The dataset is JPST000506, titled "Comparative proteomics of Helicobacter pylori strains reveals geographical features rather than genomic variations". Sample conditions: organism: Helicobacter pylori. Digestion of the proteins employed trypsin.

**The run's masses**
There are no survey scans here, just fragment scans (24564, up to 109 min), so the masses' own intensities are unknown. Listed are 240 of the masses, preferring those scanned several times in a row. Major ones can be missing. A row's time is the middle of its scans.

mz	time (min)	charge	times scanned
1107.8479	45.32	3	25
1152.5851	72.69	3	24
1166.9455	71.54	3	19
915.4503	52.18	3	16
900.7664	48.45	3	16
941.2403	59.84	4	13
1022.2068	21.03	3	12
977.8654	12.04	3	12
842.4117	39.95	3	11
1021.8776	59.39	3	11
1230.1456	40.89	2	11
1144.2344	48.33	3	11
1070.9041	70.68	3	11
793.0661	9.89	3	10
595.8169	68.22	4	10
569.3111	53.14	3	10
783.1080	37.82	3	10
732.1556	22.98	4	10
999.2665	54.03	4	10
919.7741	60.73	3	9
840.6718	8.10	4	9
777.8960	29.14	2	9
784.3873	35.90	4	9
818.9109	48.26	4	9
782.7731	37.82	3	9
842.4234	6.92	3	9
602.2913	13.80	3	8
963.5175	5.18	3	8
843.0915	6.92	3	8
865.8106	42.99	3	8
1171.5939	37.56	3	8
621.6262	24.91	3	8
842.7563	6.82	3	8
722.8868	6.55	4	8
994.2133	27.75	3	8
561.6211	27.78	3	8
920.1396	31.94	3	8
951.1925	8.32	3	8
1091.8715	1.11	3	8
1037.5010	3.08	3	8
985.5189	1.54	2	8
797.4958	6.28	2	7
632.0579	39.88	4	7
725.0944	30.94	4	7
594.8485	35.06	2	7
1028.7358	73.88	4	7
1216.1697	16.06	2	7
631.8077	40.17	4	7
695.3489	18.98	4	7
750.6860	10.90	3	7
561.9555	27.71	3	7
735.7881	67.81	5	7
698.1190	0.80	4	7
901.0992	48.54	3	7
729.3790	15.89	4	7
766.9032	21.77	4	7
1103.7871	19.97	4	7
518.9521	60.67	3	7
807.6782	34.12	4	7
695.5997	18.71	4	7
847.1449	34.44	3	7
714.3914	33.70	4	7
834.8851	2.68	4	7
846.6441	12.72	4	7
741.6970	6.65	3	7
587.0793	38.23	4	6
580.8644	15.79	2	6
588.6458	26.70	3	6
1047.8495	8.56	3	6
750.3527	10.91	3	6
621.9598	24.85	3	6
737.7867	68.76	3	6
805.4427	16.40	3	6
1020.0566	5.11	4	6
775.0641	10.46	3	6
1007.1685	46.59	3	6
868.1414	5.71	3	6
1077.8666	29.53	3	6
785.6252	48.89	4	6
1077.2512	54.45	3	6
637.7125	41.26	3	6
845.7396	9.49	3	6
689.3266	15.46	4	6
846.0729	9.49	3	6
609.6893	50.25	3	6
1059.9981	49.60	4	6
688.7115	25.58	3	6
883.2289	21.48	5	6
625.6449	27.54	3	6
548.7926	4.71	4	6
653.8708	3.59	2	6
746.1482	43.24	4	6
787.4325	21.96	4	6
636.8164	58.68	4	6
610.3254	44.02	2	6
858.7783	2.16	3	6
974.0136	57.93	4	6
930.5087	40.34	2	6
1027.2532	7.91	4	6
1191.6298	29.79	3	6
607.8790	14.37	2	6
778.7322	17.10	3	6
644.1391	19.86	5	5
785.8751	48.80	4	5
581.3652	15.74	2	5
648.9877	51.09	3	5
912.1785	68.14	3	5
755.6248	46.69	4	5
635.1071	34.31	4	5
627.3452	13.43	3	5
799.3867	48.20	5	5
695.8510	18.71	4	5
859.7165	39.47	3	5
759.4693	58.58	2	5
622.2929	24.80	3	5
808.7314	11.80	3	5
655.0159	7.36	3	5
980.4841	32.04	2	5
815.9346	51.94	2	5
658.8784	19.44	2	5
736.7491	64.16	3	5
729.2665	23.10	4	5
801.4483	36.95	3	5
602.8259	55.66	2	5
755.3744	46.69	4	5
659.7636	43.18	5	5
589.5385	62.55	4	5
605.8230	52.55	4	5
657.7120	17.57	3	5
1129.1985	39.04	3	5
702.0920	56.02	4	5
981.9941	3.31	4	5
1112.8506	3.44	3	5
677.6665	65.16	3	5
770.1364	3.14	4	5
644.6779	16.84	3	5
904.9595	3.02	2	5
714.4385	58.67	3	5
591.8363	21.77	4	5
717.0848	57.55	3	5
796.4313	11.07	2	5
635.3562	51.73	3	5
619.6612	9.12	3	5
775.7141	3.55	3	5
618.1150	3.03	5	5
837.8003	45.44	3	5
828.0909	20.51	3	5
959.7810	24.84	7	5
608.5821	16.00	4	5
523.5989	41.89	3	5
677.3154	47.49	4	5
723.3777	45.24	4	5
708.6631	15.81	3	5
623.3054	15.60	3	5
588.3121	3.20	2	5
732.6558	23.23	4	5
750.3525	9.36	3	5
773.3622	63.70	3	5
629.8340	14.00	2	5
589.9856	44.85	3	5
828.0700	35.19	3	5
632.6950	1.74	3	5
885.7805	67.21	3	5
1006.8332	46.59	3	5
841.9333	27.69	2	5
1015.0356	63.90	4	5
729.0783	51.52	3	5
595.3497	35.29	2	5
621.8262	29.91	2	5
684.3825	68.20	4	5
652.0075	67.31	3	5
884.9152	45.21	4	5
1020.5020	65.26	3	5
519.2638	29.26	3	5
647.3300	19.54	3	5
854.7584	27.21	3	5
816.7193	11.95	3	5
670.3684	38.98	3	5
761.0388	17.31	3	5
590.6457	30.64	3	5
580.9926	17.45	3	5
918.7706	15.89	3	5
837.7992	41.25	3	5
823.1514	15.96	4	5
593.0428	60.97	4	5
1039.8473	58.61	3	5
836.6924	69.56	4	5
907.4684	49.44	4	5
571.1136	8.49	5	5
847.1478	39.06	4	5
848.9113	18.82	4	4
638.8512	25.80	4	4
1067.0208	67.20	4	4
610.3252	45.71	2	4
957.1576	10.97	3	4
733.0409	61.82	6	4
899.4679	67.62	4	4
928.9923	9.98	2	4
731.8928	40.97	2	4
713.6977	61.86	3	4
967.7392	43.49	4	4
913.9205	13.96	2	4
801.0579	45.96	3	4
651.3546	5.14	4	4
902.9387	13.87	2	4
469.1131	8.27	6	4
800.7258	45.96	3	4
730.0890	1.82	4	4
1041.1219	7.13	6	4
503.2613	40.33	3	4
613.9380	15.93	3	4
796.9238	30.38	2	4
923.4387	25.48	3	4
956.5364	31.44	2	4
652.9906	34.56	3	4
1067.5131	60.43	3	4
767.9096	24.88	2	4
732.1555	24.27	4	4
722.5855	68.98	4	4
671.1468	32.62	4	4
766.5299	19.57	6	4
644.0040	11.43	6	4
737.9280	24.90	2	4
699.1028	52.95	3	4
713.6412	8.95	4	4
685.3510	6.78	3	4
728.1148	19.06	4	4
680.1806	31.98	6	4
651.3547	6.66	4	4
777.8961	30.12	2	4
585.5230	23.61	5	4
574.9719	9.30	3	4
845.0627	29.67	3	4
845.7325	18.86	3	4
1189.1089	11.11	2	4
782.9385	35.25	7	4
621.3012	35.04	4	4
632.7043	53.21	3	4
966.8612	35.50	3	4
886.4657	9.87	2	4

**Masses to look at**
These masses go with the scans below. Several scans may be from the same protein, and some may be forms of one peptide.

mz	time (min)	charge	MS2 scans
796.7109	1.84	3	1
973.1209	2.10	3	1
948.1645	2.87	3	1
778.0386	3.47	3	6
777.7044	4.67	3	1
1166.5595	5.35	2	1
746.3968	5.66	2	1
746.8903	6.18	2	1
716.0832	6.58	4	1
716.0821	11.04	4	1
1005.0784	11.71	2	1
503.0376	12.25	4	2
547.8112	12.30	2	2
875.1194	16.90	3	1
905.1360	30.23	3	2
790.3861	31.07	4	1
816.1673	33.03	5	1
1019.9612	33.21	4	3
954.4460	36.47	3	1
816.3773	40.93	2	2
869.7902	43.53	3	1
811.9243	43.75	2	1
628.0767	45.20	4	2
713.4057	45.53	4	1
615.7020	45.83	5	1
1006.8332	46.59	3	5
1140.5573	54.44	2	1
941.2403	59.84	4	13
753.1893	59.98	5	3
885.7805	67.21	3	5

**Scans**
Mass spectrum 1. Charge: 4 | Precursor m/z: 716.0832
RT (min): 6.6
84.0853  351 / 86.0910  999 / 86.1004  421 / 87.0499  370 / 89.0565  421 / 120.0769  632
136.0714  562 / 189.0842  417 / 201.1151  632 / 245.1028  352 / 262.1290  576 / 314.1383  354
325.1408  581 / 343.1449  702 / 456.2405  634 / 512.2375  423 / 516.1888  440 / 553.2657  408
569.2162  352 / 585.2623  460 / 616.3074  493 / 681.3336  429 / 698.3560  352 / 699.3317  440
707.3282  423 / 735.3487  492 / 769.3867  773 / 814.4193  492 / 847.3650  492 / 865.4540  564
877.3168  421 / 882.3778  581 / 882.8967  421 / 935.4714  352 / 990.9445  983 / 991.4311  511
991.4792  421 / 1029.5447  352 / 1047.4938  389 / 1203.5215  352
Identified fragments: none
Proposed peptide: no reliable match

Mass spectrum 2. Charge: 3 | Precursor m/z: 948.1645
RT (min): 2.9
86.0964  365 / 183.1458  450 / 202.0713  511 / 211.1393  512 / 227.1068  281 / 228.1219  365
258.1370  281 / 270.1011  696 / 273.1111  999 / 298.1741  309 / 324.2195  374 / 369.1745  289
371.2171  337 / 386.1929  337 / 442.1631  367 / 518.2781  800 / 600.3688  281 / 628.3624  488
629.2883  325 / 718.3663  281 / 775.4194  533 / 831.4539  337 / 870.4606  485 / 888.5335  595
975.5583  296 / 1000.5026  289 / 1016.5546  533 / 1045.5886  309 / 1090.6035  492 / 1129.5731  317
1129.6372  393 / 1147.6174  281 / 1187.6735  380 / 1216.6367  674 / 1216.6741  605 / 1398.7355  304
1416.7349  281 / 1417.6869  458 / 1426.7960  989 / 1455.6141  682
Identified fragments: 86.0964 = immonium L/I, 298.1741 = internal-PLS, 518.2781 = y_4, 600.3688 = a_6, 628.3624 = b_6, 775.4194 = b_7, 870.4606 = y_7-H2O, 888.5335 = b_8, 975.5583 = b_9, 1129.5731 = b_11-NH3, 1216.6367 = y_10, 1426.7960 = y_12
Proposed peptide: KEISGIFLSNGPGDPLSLQQEIEEIK picked at isotope +1, probability 0.55; or KEISGIFLSN[+0.9840]GPGDPLSLQQEIEEIK, probability 0.35
Source protein: Carbamoyl phosphate synthase small chain (carA, A0ABD7CDD1)

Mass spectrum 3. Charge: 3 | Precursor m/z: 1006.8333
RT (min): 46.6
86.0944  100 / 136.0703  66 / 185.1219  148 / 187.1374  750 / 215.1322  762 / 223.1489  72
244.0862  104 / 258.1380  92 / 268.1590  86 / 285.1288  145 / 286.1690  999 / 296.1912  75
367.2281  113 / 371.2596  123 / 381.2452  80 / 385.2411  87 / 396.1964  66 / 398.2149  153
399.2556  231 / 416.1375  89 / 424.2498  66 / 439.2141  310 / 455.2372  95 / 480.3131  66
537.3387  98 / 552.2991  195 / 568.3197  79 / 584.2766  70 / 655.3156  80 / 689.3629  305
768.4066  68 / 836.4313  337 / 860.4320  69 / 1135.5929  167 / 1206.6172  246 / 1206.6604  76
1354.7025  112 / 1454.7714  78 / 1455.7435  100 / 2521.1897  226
Identified fragments: 86.0944 = immonium L/I, 381.2452 = b_4-H2O, 399.2556 = b_4, 439.2141 = y_3, 455.2372 = internal-GIFH, 480.3131 = b_5-H2O, 537.3387 = b_6-H2O, 552.2991 = y_4, 689.3629 = y_5, 836.4313 = y_6, 1135.5929 = y_9, 1206.6172 = y_10
Proposed peptide: TIALVGLGDQDTYSETFAEGIFHIYEK picked at isotope +1, probability 0.90
Source protein: a variant or close relative of Flavodoxin (fldA, Q9ZK53)

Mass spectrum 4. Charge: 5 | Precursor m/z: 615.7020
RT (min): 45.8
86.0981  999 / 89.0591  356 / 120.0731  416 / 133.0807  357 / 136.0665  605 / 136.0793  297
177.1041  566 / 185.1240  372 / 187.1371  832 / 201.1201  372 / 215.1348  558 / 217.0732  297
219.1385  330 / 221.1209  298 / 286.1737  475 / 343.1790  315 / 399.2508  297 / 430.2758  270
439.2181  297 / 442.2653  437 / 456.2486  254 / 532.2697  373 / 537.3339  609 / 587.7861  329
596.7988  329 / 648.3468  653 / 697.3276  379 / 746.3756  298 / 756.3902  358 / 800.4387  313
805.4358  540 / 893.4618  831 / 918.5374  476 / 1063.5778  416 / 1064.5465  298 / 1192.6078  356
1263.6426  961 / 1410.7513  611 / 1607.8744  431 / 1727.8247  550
Identified fragments: 86.0981 = immonium L/I, 215.1348 = b_2, 286.1737 = b_3, 439.2181 = y_3, 537.3339 = b_6-H2O, 596.7988 = y_9++, 746.3756 = y_5, 756.3902 = y_12++, 893.4618 = y_6, 1063.5778 = y_8, 1192.6078 = y_9, 1263.6426 = y_10, 1727.8247 = y_14
Proposed peptide: TIALVGLGDQDTYSETFAEGIFH[+57.0215]IYEK, probability 0.35
Source protein: a variant or close relative of Flavodoxin (fldA, Q9ZK53), if the peptide is right

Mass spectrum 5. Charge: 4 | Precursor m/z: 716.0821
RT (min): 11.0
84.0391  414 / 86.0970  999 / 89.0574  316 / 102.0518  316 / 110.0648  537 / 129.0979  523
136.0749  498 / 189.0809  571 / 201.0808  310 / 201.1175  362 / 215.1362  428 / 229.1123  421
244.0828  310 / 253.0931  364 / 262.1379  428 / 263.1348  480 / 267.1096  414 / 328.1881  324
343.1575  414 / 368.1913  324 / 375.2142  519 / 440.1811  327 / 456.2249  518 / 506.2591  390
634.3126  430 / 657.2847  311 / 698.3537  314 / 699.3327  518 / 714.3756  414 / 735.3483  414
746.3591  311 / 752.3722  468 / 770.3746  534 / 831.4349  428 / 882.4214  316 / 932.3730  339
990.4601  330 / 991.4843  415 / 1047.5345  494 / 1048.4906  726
Identified fragments: 86.0970 = immonium L/I, 229.1123 = b_2, 262.1379 = y_2, 343.1575 = b_3, 375.2142 = y_3, 506.2591 = y_4, 634.3126 = y_5, 698.3537 = b_6, 991.4843 = y_8, 1048.4906 = y_9
Proposed peptide: IDNLNQALSEAEAC[+57.0215]HFGN[+0.9840]LEQMIDK, probability 0.70
Source protein: Cytotoxin associated protein A (cagA, Q14U67), if the peptide is right

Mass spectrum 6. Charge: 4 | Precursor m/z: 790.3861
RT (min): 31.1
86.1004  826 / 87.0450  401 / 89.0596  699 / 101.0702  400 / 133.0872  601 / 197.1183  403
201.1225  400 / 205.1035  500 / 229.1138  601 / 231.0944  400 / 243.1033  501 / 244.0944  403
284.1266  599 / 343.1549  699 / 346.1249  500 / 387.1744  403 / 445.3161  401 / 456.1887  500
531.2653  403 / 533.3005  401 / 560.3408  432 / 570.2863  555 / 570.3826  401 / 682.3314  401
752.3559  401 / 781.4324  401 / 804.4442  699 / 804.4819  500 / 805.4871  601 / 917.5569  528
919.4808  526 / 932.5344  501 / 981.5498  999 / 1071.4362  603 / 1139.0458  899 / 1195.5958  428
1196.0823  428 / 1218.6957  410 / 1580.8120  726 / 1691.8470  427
Identified fragments: 101.0702 = immonium Q, 201.1225 = a_2, 229.1138 = b_2, 343.1549 = b_3, 445.3161 = y_3, 560.3408 = y_4, 570.2863 = b_5, 752.3559 = b_7-NH3, 932.5344 = y_7, 1139.0458 = y_19++, 1195.5958 = y_20++
Proposed peptide: IDNLNQALSEAEAC[+57.0215]HFGNLEQMIDK[+57.0215]LK, probability 0.30; or IDNLNQALSEAEAC[+57.0215]HFGNLEQMIDKLK[+57.0215], probability 0.05
Source protein: Cytotoxin associated protein A (cagA, Q14U67), if the peptide is right

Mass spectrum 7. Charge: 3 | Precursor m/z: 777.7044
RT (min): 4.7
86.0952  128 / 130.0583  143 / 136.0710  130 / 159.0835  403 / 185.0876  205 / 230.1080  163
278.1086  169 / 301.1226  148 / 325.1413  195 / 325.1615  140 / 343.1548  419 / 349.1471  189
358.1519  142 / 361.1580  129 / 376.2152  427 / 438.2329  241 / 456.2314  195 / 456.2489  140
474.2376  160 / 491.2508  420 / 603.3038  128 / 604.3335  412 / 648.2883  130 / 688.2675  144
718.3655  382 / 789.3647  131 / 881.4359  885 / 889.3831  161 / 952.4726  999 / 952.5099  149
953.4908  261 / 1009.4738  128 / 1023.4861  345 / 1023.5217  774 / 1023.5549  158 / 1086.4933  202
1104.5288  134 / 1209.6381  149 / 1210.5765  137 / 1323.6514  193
Identified fragments: 86.0952 = immonium L/I, 343.1548 = b_4-H2O, 358.1519 = internal-GWN, 376.2152 = y_3, 456.2489 = b_5-H2O, 491.2508 = y_4, 603.3038 = b_6-H2O, 604.3335 = y_5, 718.3655 = y_6, 881.4359 = y_7, 952.4726 = y_8, 1023.5217 = y_9, 1104.5288 = b_11-H2O, 1323.6514 = y_11
Proposed peptide: SATTLFGSGWNWAAYNLDTQK, probability 0.90
Source protein: Superoxide dismutase [Fe] (sodB, P43312)

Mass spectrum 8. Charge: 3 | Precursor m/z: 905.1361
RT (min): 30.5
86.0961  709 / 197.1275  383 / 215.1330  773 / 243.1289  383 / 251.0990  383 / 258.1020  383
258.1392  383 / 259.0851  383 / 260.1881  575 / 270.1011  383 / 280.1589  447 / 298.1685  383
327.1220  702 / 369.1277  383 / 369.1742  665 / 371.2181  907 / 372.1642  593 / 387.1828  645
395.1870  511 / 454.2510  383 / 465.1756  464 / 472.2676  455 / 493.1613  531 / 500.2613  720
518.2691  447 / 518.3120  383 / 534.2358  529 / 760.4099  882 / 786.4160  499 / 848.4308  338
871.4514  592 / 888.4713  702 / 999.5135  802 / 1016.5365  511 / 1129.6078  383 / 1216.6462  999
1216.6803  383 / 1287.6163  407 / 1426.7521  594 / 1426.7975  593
Identified fragments: 86.0961 = immonium L/I, 369.1742 = b_4-H2O, 387.1828 = b_4, 500.2613 = y_8-NH3++, 760.4099 = b_7, 848.4308 = y_15++, 871.4514 = y_7-NH3, 888.4713 = y_7, 999.5135 = y_8-NH3, 1016.5365 = y_8, 1129.6078 = y_9, 1216.6462 = y_10, 1287.6163 = b_13, 1426.7975 = y_12
Proposed peptide: EISGIFLSNGPGDPLSLQQEIEEIK, probability 0.90
Source protein: Carbamoyl phosphate synthase small chain (carA, A0ABD7CDD1)

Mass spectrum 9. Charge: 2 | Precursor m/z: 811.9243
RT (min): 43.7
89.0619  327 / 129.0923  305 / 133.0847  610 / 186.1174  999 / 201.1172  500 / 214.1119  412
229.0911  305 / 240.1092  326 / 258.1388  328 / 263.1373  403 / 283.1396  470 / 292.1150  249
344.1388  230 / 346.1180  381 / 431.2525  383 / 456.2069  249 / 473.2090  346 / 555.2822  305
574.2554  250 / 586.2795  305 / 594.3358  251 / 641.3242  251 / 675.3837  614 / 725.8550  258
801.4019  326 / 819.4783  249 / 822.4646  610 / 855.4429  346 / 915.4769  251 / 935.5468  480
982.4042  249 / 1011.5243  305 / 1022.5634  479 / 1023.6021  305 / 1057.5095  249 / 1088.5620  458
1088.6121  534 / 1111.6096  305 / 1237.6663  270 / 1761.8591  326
Identified fragments: 675.3837 = y_5, 801.4019 = b_8, 822.4646 = y_6, 935.5468 = y_7, 1022.5634 = y_8
Proposed peptide: GVTEDVSLFIM[+57.0215]NLK, probability 0.35
Source protein: DNA-directed RNA polymerase subunit alpha (rpoA, Q9ZJT5), if the peptide is right

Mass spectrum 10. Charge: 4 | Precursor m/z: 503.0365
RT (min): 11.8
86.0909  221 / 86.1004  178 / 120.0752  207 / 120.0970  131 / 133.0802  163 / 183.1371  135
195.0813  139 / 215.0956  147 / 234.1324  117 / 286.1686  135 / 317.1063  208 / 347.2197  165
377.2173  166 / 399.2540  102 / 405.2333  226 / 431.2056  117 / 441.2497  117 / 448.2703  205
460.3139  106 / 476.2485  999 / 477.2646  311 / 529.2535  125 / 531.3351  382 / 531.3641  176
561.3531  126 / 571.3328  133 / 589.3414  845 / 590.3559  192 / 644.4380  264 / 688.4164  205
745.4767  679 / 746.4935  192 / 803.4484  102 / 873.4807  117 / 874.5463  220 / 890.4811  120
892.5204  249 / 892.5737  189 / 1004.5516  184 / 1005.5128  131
Identified fragments: 286.1686 = b_6-H2O++, 460.3139 = y_4, 476.2485 = internal-NLFT, 561.3531 = a_6, 571.3328 = b_6-H2O, 589.3414 = b_6, 644.4380 = y_6, 688.4164 = b_7, 745.4767 = y_7, 803.4484 = b_8, 874.5463 = y_8-H2O, 890.4811 = b_9
Proposed peptide: HGPIALVDSNLFTIALLSK, probability 0.90
Source protein: Glutamine--fructose-6-phosphate aminotransferase [isomerizing] (glmS, Q9ZJ94)

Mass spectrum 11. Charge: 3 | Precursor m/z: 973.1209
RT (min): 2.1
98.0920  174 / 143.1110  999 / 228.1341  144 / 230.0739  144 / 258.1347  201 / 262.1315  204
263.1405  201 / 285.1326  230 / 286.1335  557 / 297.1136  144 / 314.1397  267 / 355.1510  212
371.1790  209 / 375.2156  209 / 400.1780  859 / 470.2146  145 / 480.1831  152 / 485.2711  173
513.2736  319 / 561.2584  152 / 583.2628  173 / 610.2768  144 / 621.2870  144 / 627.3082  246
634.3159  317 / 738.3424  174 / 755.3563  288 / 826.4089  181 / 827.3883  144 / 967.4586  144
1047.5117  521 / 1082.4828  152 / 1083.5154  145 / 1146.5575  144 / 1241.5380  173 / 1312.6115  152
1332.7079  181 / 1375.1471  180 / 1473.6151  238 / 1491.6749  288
Identified fragments: 400.1780 = b_3, 485.2711 = a_4, 513.2736 = b_4, 610.2768 = b_5-NH3, 627.3082 = b_5, 634.3159 = y_5, 738.3424 = b_6-NH3, 755.3563 = b_6, 826.4089 = b_7, 967.4586 = precursor-NH3+++, 1047.5117 = y_9, 1491.6749 = y_12
Proposed peptide: [+57.0215]-IDNLNQALSEAEAC[+57.0215]HFGNLEQMIDK, probability 0.40
Source protein: Cytotoxin associated protein A (cagA, Q14U67), if the peptide is right

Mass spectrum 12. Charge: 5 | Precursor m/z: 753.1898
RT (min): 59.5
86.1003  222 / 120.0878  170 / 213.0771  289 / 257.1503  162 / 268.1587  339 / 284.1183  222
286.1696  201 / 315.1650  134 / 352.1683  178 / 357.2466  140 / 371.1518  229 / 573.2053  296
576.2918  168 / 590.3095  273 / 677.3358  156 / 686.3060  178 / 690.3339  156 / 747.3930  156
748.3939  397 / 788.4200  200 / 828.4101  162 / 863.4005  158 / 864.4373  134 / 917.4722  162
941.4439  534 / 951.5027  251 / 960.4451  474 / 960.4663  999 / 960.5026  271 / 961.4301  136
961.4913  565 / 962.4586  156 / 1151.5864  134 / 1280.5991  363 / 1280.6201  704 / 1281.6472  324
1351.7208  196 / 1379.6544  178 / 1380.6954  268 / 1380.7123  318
Identified fragments: 268.1587 = b_3-H2O, 286.1696 = b_3, 371.1518 = internal-PDAS, 590.3095 = y_5, 677.3358 = y_6, 747.3930 = b_7, 748.3939 = y_7, 863.4005 = y_8, 951.5027 = b_9, 960.4663 = y_9
Proposed peptide: VSVVFQSFGFVPIETPHLEYAEVLLPDASSDIQK, probability 0.60
Source protein: a variant or close relative of Histidine--tRNA ligase (hisS, P56455), if the peptide is right

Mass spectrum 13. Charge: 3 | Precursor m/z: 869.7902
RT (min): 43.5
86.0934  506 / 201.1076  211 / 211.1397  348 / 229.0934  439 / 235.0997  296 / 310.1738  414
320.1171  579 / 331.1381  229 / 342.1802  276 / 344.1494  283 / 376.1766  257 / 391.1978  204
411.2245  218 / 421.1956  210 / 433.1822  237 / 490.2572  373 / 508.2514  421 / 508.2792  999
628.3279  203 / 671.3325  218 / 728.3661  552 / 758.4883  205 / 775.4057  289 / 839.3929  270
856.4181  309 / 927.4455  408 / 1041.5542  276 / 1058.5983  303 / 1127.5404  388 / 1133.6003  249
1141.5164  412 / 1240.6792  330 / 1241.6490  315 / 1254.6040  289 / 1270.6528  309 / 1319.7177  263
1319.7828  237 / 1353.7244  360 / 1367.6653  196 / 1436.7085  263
Identified fragments: 310.1738 = y_2, 342.1802 = b_3, 411.2245 = y_3, 490.2572 = y_4-H2O, 508.2792 = y_4, 671.3325 = y_5, 728.3661 = y_6, 775.4057 = b_14-H2O++, 839.3929 = y_7-NH3, 856.4181 = y_7, 927.4455 = y_8, 1041.5542 = b_19-H2O++, 1133.6003 = y_20++, 1240.6792 = y_11, 1254.6040 = b_11, 1353.7244 = y_12
Proposed peptide: IPMFGIC[+57.0215]LGHQLLSIAQGYPTYK, probability 0.90
Source protein: Carbamoyl phosphate synthase small chain (carA, A0ABD7CDD1)

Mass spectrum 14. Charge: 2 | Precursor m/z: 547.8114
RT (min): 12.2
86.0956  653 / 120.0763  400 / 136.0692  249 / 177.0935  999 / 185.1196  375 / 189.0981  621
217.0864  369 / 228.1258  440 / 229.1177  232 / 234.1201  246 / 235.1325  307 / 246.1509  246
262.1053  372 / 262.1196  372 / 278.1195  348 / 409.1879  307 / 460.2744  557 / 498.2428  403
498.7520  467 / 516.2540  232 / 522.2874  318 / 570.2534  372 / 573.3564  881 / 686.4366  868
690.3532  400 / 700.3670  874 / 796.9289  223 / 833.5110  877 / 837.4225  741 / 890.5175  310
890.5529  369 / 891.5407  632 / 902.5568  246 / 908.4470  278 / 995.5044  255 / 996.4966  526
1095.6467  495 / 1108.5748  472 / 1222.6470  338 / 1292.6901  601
Identified fragments: 86.0956 = immonium L/I, 234.1201 = a_2, 262.1196 = b_2, 409.1879 = b_3, 460.2744 = y_4, 573.3564 = y_5, 686.4366 = y_6, 833.5110 = y_7, 890.5175 = y_8
Proposed peptide: [+57.0215]-FGFLLEALK, probability 0.85
Source protein: Aspartate--tRNA(Asp/Asn) ligase (aspS, A0A7K1P144)

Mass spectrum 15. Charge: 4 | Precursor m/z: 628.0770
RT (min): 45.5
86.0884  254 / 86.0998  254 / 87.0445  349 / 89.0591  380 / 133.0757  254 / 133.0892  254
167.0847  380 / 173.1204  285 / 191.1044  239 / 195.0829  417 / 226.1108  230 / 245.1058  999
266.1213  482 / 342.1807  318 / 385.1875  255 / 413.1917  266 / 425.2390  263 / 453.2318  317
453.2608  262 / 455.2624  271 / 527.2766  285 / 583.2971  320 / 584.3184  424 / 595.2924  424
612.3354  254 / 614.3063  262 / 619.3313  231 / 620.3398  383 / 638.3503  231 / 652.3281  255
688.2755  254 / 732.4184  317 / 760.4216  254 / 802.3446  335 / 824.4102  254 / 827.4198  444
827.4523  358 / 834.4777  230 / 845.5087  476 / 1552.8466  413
Identified fragments: 266.1213 = b_3, 413.1917 = b_4, 595.2924 = b_6-H2O, 619.3313 = y_5, 732.4184 = y_6, 824.4102 = b_8-H2O, 845.5087 = y_7, 1552.8466 = y_13
Proposed peptide: GHAFLSQTDTEVIAH[+57.0215]LLEETLK, probability 0.25; or GHAFLSQTDTE[+57.0215]VIAHLLEETLK, probability 0.05; or GHAFLSQTD[+57.0215]TEVIAHLLEETLK, probability 0.05
Source protein: Glutamine--fructose-6-phosphate aminotransferase [isomerizing] (glmS, Q9ZJ94), if the peptide is right

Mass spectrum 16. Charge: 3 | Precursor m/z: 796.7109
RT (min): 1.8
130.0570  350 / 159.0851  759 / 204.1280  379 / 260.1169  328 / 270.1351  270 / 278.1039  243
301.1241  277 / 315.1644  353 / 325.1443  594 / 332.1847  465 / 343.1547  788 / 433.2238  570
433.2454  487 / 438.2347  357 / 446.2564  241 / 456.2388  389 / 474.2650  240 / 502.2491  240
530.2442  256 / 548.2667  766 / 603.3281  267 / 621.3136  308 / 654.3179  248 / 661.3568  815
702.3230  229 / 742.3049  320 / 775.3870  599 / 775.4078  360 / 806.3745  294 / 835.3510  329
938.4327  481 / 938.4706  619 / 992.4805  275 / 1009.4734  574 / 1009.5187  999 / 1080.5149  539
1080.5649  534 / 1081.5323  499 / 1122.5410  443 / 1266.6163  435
Identified fragments: 315.1644 = y_2-NH3, 343.1547 = b_4-H2O, 433.2454 = y_3, 456.2388 = b_5-H2O, 474.2650 = b_5, 548.2667 = y_4, 603.3281 = b_6-H2O, 621.3136 = b_6, 661.3568 = y_5, 775.3870 = y_6, 938.4706 = y_7, 992.4805 = y_8-NH3, 1009.5187 = y_8, 1080.5149 = y_9, 1122.5410 = b_11, 1266.6163 = y_10
Proposed peptide: SATTLFGSGWNWAAYNLDTQK[+57.0215], probability 0.35
Source protein: Superoxide dismutase [Fe] (sodB, P43312), if the peptide is right

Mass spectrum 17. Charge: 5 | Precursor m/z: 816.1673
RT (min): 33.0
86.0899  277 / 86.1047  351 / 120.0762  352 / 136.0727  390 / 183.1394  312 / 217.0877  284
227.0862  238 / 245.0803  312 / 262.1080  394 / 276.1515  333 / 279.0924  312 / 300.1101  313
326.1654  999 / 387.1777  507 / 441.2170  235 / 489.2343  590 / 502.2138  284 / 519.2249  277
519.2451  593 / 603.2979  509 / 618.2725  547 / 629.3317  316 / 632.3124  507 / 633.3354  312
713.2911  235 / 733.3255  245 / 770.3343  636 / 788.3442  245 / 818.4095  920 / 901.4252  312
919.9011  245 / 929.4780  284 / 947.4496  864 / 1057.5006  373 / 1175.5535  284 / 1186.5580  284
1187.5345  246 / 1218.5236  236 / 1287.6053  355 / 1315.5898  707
Identified fragments: 276.1515 = y_2, 489.2343 = internal-PIDY, 502.2138 = y_4-NH3, 519.2451 = y_4, 618.2725 = internal-PIDYE, 632.3124 = y_5, 733.3255 = b_6-NH3, 818.4095 = y_6, 947.4496 = y_7, 1175.5535 = y_9
Proposed peptide: FNPIDYESTIPSDFRPIDEEEYEDDLEWLNEEK, probability 0.60
Source protein: Uncharacterized protein (AM496_00225, A0ABD4B8Y1), if the peptide is right

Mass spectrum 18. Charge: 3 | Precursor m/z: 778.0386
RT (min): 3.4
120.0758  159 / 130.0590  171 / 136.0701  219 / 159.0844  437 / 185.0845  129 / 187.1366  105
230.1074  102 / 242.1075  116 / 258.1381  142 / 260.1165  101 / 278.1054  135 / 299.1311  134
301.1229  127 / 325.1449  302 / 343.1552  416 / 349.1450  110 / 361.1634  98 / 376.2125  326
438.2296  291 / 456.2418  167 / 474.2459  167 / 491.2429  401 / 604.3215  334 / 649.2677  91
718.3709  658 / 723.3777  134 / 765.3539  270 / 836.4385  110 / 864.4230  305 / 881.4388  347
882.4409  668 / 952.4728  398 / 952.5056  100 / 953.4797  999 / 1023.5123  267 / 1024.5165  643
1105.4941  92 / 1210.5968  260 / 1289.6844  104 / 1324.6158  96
Identified fragments: 343.1552 = b_4-H2O, 376.2125 = y_3, 456.2418 = b_5-H2O, 491.2429 = y_4, 604.3215 = y_5, 718.3709 = y_6, 864.4230 = y_7-NH3, 881.4388 = y_7, 882.4409 = y_7 M+1, 952.4728 = y_8, 953.4797 = y_8 M+1, 1023.5123 = y_9, 1024.5165 = y_9 M+1, 1105.4941 = b_11-NH3
Proposed peptide: SATTLFGSGWNWAAYNLDTQK picked at isotope +1, probability 0.85
Source protein: Superoxide dismutase [Fe] (sodB, P43312)

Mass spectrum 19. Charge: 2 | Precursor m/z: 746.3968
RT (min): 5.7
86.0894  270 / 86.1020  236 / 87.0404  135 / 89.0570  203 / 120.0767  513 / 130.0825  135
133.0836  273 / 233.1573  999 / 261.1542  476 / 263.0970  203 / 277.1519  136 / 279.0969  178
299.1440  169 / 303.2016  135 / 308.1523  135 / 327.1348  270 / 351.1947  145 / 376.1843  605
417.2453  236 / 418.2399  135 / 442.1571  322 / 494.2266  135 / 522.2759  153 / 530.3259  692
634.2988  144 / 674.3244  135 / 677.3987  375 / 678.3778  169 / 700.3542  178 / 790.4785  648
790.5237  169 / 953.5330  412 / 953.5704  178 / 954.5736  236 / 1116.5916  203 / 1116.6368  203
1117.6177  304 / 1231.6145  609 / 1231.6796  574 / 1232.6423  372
Identified fragments: 261.1542 = b_2, 303.2016 = y_3, 376.1843 = b_3, 417.2453 = y_4, 442.1571 = internal-DYY, 530.3259 = y_5, 677.3987 = y_6, 790.4785 = y_7, 953.5330 = y_8, 1116.5916 = y_9, 1231.6145 = y_10
Proposed peptide: LFDYYLFLNGVK, probability 0.99
Source protein: Uncharacterized protein (AM496_00225, A0ABD4B8Y1)

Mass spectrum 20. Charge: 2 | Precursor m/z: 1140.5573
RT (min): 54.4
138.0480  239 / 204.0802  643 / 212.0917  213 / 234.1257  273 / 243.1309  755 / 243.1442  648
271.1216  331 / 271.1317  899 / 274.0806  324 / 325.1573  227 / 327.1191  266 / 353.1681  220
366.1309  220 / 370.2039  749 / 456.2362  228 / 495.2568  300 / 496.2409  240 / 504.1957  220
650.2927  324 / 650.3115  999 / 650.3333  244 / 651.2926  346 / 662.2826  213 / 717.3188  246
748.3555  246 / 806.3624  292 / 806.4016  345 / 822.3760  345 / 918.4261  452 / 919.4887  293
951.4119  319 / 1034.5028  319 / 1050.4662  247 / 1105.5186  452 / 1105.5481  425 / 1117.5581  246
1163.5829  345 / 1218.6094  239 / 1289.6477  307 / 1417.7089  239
Identified fragments: 243.1442 = a_2, 370.2039 = b_3, 650.3115 = y_5, 822.3760 = y_7, 951.4119 = y_8, 1050.4662 = y_9, 1117.5581 = b_9
Proposed peptide: [+57.0215]-NVVYEIENVLVEGDPNYEK, probability 0.35
Source protein: DNA-directed RNA polymerase subunit alpha (rpoA, Q9ZJT5), if the peptide is right

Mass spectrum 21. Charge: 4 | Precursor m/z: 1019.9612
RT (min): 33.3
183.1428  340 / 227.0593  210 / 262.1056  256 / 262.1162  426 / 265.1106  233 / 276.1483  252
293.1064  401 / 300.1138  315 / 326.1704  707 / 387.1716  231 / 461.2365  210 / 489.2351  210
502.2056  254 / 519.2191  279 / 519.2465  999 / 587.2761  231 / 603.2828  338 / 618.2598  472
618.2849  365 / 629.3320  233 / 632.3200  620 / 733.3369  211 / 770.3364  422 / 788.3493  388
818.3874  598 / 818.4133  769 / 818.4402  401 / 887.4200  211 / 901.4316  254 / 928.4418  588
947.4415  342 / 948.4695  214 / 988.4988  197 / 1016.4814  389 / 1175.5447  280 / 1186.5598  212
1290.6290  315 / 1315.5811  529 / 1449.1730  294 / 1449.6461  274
Identified fragments: 262.1162 = b_2, 276.1483 = y_2, 326.1704 = internal-PID, 502.2056 = y_4-NH3, 519.2465 = y_4, 587.2761 = b_5, 603.2828 = internal-PSDFR, 632.3200 = y_5, 818.3874 = y_6, 947.4415 = y_7, 1175.5447 = y_9
Proposed peptide: FNPIDYESTIPSDFRPIDEEEYEDDLEWLNEEK, probability 0.60
Source protein: Uncharacterized protein (AM496_00225, A0ABD4B8Y1), if the peptide is right

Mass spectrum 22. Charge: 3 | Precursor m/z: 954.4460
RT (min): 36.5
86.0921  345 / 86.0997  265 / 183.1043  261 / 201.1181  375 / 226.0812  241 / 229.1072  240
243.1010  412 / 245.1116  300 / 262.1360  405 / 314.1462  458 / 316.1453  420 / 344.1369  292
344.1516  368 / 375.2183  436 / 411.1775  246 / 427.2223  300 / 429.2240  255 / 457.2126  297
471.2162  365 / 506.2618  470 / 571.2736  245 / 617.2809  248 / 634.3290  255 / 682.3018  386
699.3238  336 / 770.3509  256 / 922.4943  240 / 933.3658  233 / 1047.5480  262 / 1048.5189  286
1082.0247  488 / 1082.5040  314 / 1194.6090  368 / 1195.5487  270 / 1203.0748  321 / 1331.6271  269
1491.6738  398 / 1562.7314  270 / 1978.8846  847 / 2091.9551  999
Identified fragments: 245.1116 = y_2-NH3, 262.1360 = y_2, 314.1462 = internal-NQA, 316.1453 = a_3, 344.1516 = b_3, 375.2183 = y_3, 506.2618 = y_4, 571.2736 = b_5, 634.3290 = y_5, 682.3018 = b_6-NH3, 699.3238 = b_6, 1082.5040 = b_10-NH3, 1331.6271 = y_11, 1491.6738 = y_12, 1562.7314 = y_13, 1978.8846 = y_17, 2091.9551 = y_18
Proposed peptide: IDN[+0.9840]LNQALSEAEAC[+57.0215]HFGNLEQMIDK, probability 0.85
Source protein: Cytotoxin associated protein A (cagA, Q14U67)

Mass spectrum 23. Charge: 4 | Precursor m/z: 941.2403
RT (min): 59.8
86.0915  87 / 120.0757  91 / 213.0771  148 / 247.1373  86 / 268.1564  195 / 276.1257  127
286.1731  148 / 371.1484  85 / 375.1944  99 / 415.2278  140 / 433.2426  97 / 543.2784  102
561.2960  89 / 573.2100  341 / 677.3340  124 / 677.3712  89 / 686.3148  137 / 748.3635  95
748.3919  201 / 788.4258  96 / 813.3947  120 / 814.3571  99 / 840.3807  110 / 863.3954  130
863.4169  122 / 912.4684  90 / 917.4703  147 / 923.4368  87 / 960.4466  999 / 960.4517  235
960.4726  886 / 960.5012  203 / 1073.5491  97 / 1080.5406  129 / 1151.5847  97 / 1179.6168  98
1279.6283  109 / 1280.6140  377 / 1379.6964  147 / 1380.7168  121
Identified fragments: 286.1731 = b_3, 677.3340 = y_6, 748.3919 = y_7, 863.4169 = y_8, 960.4726 = y_9, 1073.5491 = y_10, 1080.5406 = b_10-H2O, 1179.6168 = b_11-H2O, 1279.6283 = b_23-H2O++
Proposed peptide: VSVVFQSFGFVPIETPHLEYAEVLLPDASSDIQK, probability 0.60
Source protein: a variant or close relative of Histidine--tRNA ligase (hisS, P56455), if the peptide is right

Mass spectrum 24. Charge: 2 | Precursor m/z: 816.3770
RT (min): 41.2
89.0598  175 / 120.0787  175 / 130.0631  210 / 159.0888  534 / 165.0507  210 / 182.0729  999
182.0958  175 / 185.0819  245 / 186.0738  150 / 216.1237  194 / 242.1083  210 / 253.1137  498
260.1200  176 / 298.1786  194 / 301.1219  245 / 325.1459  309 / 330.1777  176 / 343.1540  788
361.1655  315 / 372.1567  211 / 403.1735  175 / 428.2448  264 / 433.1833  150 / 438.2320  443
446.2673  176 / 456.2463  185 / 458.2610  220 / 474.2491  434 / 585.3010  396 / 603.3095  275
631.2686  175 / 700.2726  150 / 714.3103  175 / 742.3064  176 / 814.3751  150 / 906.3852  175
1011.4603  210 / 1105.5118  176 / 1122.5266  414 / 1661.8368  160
Identified fragments: 120.0787 = immonium F, 159.0888 = immonium W, 242.1083 = b_3-H2O, 253.1137 = y_2, 260.1200 = b_3, 343.1540 = b_4-H2O, 361.1655 = b_4, 474.2491 = b_5, 603.3095 = b_6-H2O
Proposed peptide: SATTLFGSGWNWAAY, probability 0.90
Source protein: Superoxide dismutase [Fe] (sodB, P43312)

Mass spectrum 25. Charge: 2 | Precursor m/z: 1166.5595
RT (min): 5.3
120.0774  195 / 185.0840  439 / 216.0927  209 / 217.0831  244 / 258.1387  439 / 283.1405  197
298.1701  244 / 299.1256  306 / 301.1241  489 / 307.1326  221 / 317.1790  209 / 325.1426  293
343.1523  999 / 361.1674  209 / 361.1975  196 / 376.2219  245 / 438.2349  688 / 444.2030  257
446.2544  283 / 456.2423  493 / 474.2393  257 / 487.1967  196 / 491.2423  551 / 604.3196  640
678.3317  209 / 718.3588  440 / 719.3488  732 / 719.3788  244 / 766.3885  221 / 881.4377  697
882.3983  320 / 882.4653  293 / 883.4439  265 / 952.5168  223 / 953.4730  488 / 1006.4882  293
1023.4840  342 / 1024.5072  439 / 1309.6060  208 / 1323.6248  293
Identified fragments: 120.0774 = immonium F, 258.1387 = y_2-NH3, 343.1523 = b_4-H2O, 361.1674 = b_4, 376.2219 = y_3, 444.2030 = internal-NLDT, 456.2423 = b_5-H2O, 491.2423 = y_4, 604.3196 = y_5, 678.3317 = b_7, 718.3588 = y_6, 881.4377 = y_7, 1006.4882 = y_9-NH3, 1023.4840 = y_9, 1323.6248 = y_11
Proposed peptide: SATTLFGSGWNWAAYNLDTQK picked at isotope +1, probability 0.90
Source protein: Superoxide dismutase [Fe] (sodB, P43312)

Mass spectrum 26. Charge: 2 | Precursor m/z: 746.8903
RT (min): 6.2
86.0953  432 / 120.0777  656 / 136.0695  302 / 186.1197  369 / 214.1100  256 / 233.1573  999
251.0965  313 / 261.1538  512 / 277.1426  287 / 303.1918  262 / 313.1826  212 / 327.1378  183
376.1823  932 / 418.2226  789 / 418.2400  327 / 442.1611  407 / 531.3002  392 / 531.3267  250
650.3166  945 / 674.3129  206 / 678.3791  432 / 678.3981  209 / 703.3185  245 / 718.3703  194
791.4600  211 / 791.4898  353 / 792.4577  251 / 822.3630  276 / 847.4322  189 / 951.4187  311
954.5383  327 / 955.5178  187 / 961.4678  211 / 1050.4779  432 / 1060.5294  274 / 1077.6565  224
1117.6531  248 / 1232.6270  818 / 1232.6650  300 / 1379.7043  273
Against scan 19, the neutral mass is about 0.99 Da heavier. The peaks in common include that scan's b_3. Moved by the same mass: scan 19's y_4 to 418.2226, y_6 to 678.3791, y_7 to 791.4600, y_8 to 954.5383, y_10 to 1232.6270.
Identified fragments: 86.0953 = immonium L/I, 376.1823 = b_3, 418.2226 = y_4, 442.1611 = internal-DYY, 678.3791 = y_6, 791.4600 = y_7, 954.5383 = y_8, 1232.6270 = y_10, 1379.7043 = y_11
Proposed peptide: LFDYYLFLN[+0.9840]GVK, probability 0.90
Source protein: Uncharacterized protein (AM496_00225, A0ABD4B8Y1)

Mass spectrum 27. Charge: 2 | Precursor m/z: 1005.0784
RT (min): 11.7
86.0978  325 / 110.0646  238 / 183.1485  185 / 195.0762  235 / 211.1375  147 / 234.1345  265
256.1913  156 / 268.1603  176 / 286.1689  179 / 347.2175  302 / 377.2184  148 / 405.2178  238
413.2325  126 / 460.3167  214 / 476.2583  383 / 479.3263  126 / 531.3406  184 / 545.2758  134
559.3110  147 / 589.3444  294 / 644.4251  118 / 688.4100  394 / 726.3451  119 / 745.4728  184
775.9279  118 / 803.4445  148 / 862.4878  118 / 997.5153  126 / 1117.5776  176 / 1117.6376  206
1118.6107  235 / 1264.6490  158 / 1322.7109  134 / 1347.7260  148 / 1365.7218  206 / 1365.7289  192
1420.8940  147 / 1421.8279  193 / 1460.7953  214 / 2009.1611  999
The same neutral mass as scan 10, at another charge and at about the same time. Recurring here: scan 10's b_6, b_7, b_8, y_4, y_6 and y_7.
Identified fragments: 86.0978 = immonium L/I, 405.2178 = b_4, 460.3167 = y_4, 476.2583 = b_5, 531.3406 = y_5, 559.3110 = b_11++, 589.3444 = b_6, 644.4251 = y_6, 688.4100 = b_7, 745.4728 = y_7, 803.4445 = b_8, 1117.5776 = b_11, 1264.6490 = b_12, 1347.7260 = b_13-H2O, 1365.7218 = b_13, 1460.7953 = b_14-H2O
Proposed peptide: HGPIALVDSNLFTIALLSK, probability 0.99
Source protein: Glutamine--fructose-6-phosphate aminotransferase [isomerizing] (glmS, Q9ZJ94)

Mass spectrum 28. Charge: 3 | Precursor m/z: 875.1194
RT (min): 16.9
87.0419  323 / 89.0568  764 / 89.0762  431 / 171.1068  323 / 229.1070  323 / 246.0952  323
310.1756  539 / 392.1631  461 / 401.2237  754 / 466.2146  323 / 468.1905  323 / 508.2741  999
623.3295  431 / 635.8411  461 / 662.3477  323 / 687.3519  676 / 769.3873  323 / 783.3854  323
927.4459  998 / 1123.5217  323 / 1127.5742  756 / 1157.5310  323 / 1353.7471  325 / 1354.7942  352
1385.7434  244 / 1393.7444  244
Relative to scan 13, this peptide measures about 15.99 Da heavier. Recurring here: that scan's y_2, y_4, y_8 and y_12.
Identified fragments: 310.1756 = y_2, 392.1631 = internal-PM[+15.9949]F, 508.2741 = y_4, 927.4459 = y_8, 1127.5742 = y_10, 1353.7471 = y_12
Proposed peptide: IPM[+15.9949]FGIC[+57.0215]LGHQLLSIAQGYPTYK, probability 0.60
Source protein: Carbamoyl phosphate synthase small chain (carA, A0ABD7CDD1), if the peptide is right

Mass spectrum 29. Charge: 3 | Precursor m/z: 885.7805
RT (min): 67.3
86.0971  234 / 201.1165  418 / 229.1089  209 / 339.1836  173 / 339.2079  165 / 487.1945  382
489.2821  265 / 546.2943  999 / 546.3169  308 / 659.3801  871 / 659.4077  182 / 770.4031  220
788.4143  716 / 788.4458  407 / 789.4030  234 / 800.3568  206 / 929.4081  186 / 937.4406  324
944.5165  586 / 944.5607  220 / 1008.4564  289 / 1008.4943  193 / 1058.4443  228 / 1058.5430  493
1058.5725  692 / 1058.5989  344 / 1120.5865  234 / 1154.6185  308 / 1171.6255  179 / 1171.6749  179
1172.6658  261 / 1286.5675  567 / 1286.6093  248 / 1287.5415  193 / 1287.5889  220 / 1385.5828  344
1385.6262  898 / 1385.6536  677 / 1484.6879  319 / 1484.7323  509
Identified fragments: 86.0971 = immonium L/I, 487.1945 = b_4, 489.2821 = y_5, 546.2943 = y_6, 659.3801 = y_7, 770.4031 = y_8-H2O, 788.4143 = y_8, 800.3568 = b_7, 937.4406 = b_8, 944.5165 = y_10, 1008.4564 = b_9, 1058.5725 = y_11, 1154.6185 = y_12-NH3, 1171.6255 = y_12, 1286.5675 = b_11, 1385.6262 = b_12, 1484.6879 = b_13
Proposed peptide: DLEEIEAHAYDVVLNGVELGGGSIR, probability 0.50; or DIEEIEAHAYDVVLNGVELGGGSIR, probability 0.50
Source protein: Aspartate--tRNA(Asp/Asn) ligase (aspS, A0A7K1P144)

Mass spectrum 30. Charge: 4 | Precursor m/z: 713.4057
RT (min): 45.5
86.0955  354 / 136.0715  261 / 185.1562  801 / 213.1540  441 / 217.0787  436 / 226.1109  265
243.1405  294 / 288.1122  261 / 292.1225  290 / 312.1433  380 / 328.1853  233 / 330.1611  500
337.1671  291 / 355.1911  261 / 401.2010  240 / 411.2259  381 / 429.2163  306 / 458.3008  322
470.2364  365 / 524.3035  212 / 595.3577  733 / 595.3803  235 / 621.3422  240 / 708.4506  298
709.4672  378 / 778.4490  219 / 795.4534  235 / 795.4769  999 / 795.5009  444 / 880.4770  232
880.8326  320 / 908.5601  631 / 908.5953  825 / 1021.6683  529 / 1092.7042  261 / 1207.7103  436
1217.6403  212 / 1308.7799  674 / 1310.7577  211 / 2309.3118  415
Identified fragments: 86.0955 = immonium L/I, 217.0787 = internal-DT, 328.1853 = b_3, 401.2010 = internal-ITDA, 411.2259 = b_4-H2O, 458.3008 = y_4, 524.3035 = b_5-H2O, 595.3577 = y_5, 708.4506 = y_6, 778.4490 = y_7-NH3, 795.4769 = y_7, 908.5601 = y_8, 1021.6683 = y_9, 1092.7042 = y_10, 1207.7103 = y_11, 1308.7799 = y_12, 2309.3118 = y_21
Proposed peptide: VLDTIYQNKPAVSITDALLSLHALVR, probability 0.90
Source protein: Permease (B0X56_02680, A0ABD6QY21)

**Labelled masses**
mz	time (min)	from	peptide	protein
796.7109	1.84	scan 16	SATTLFGSGWNWAAYNLDTQK[+57.0215] (only a guess)	sodB, if the peptide is right
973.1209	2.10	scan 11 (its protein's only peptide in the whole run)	[+57.0215]-IDNLNQALSEAEAC[+57.0215]HFGNLEQMIDK (only a guess)	cagA, if the peptide is right (rests on one peptide)
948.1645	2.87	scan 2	KEISGIFLSNGPGDPLSLQQEIEEIK picked at isotope +1 (uncertain)	carA
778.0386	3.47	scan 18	SATTLFGSGWNWAAYNLDTQK picked at isotope +1	sodB
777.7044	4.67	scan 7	SATTLFGSGWNWAAYNLDTQK	sodB
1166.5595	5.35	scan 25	SATTLFGSGWNWAAYNLDTQK picked at isotope +1	sodB
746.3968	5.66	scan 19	LFDYYLFLNGVK	Uncharacterized protein (A0ABD4B8Y1)
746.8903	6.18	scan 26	LFDYYLFLN[+0.9840]GVK	Uncharacterized protein (A0ABD4B8Y1)
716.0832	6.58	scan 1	unknown	-
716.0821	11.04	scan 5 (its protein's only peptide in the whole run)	IDNLNQALSEAEAC[+57.0215]HFGN[+0.9840]LEQMIDK (uncertain)	cagA, if the peptide is right (rests on one peptide)
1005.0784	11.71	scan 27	HGPIALVDSNLFTIALLSK	glmS
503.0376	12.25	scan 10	HGPIALVDSNLFTIALLSK	glmS
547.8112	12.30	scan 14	[+57.0215]-FGFLLEALK	aspS
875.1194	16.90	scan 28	IPM[+15.9949]FGIC[+57.0215]LGHQLLSIAQGYPTYK (uncertain)	carA, if the peptide is right
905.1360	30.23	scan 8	EISGIFLSNGPGDPLSLQQEIEEIK	carA
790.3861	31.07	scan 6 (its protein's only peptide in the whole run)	IDNLNQALSEAEAC[+57.0215]HFGNLEQMIDK[+57.0215]LK (only a guess)	cagA, if the peptide is right (rests on one peptide)
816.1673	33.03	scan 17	FNPIDYESTIPSDFRPIDEEEYEDDLEWLNEEK (uncertain)	Uncharacterized protein (A0ABD4B8Y1), if the peptide is right
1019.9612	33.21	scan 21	FNPIDYESTIPSDFRPIDEEEYEDDLEWLNEEK (uncertain)	Uncharacterized protein (A0ABD4B8Y1), if the peptide is right
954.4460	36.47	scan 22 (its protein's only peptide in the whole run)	IDN[+0.9840]LNQALSEAEAC[+57.0215]HFGNLEQMIDK	cagA (rests on one peptide)
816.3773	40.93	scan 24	SATTLFGSGWNWAAY	sodB
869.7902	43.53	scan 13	IPMFGIC[+57.0215]LGHQLLSIAQGYPTYK	carA
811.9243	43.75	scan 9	GVTEDVSLFIM[+57.0215]NLK (only a guess)	rpoA, if the peptide is right
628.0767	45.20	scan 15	GHAFLSQTDTEVIAH[+57.0215]LLEETLK (only a guess)	glmS, if the peptide is right
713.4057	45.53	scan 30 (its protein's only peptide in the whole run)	VLDTIYQNKPAVSITDALLSLHALVR	Permease (A0ABD6QY21) (rests on one peptide)
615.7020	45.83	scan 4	TIALVGLGDQDTYSETFAEGIFH[+57.0215]IYEK (only a guess)	a variant or close relative of fldA, if the peptide is right
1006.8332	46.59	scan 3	TIALVGLGDQDTYSETFAEGIFHIYEK picked at isotope +1	a variant or close relative of fldA
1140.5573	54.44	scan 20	[+57.0215]-NVVYEIENVLVEGDPNYEK (only a guess)	rpoA, if the peptide is right
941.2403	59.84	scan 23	VSVVFQSFGFVPIETPHLEYAEVLLPDASSDIQK (uncertain)	a variant or close relative of hisS, if the peptide is right
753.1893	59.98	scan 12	VSVVFQSFGFVPIETPHLEYAEVLLPDASSDIQK (uncertain)	a variant or close relative of hisS, if the peptide is right
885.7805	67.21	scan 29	DLEEIEAHAYDVVLNGVELGGGSIR (I or L uncertain)	aspS

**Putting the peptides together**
- Scans 2, 8 and 13: 3 peptides of Carbamoyl phosphate synthase small chain (carA, A0ABD7CDD1). These scans cover residues 230-255 and 262-284 of its 375 residues. Scan 28 may belong here too.
- Scans 7, 18, 24 and 25: 2 peptides of Superoxide dismutase [Fe] (sodB, P43312). These scans cover residues 112-132 of its 213 residues. Scan 16 may belong here too.
- Scans 14 and 29: 2 peptides of Aspartate--tRNA(Asp/Asn) ligase (aspS, A0A7K1P144). These scans cover residues 457-481 and 506-514 of its 577 residues.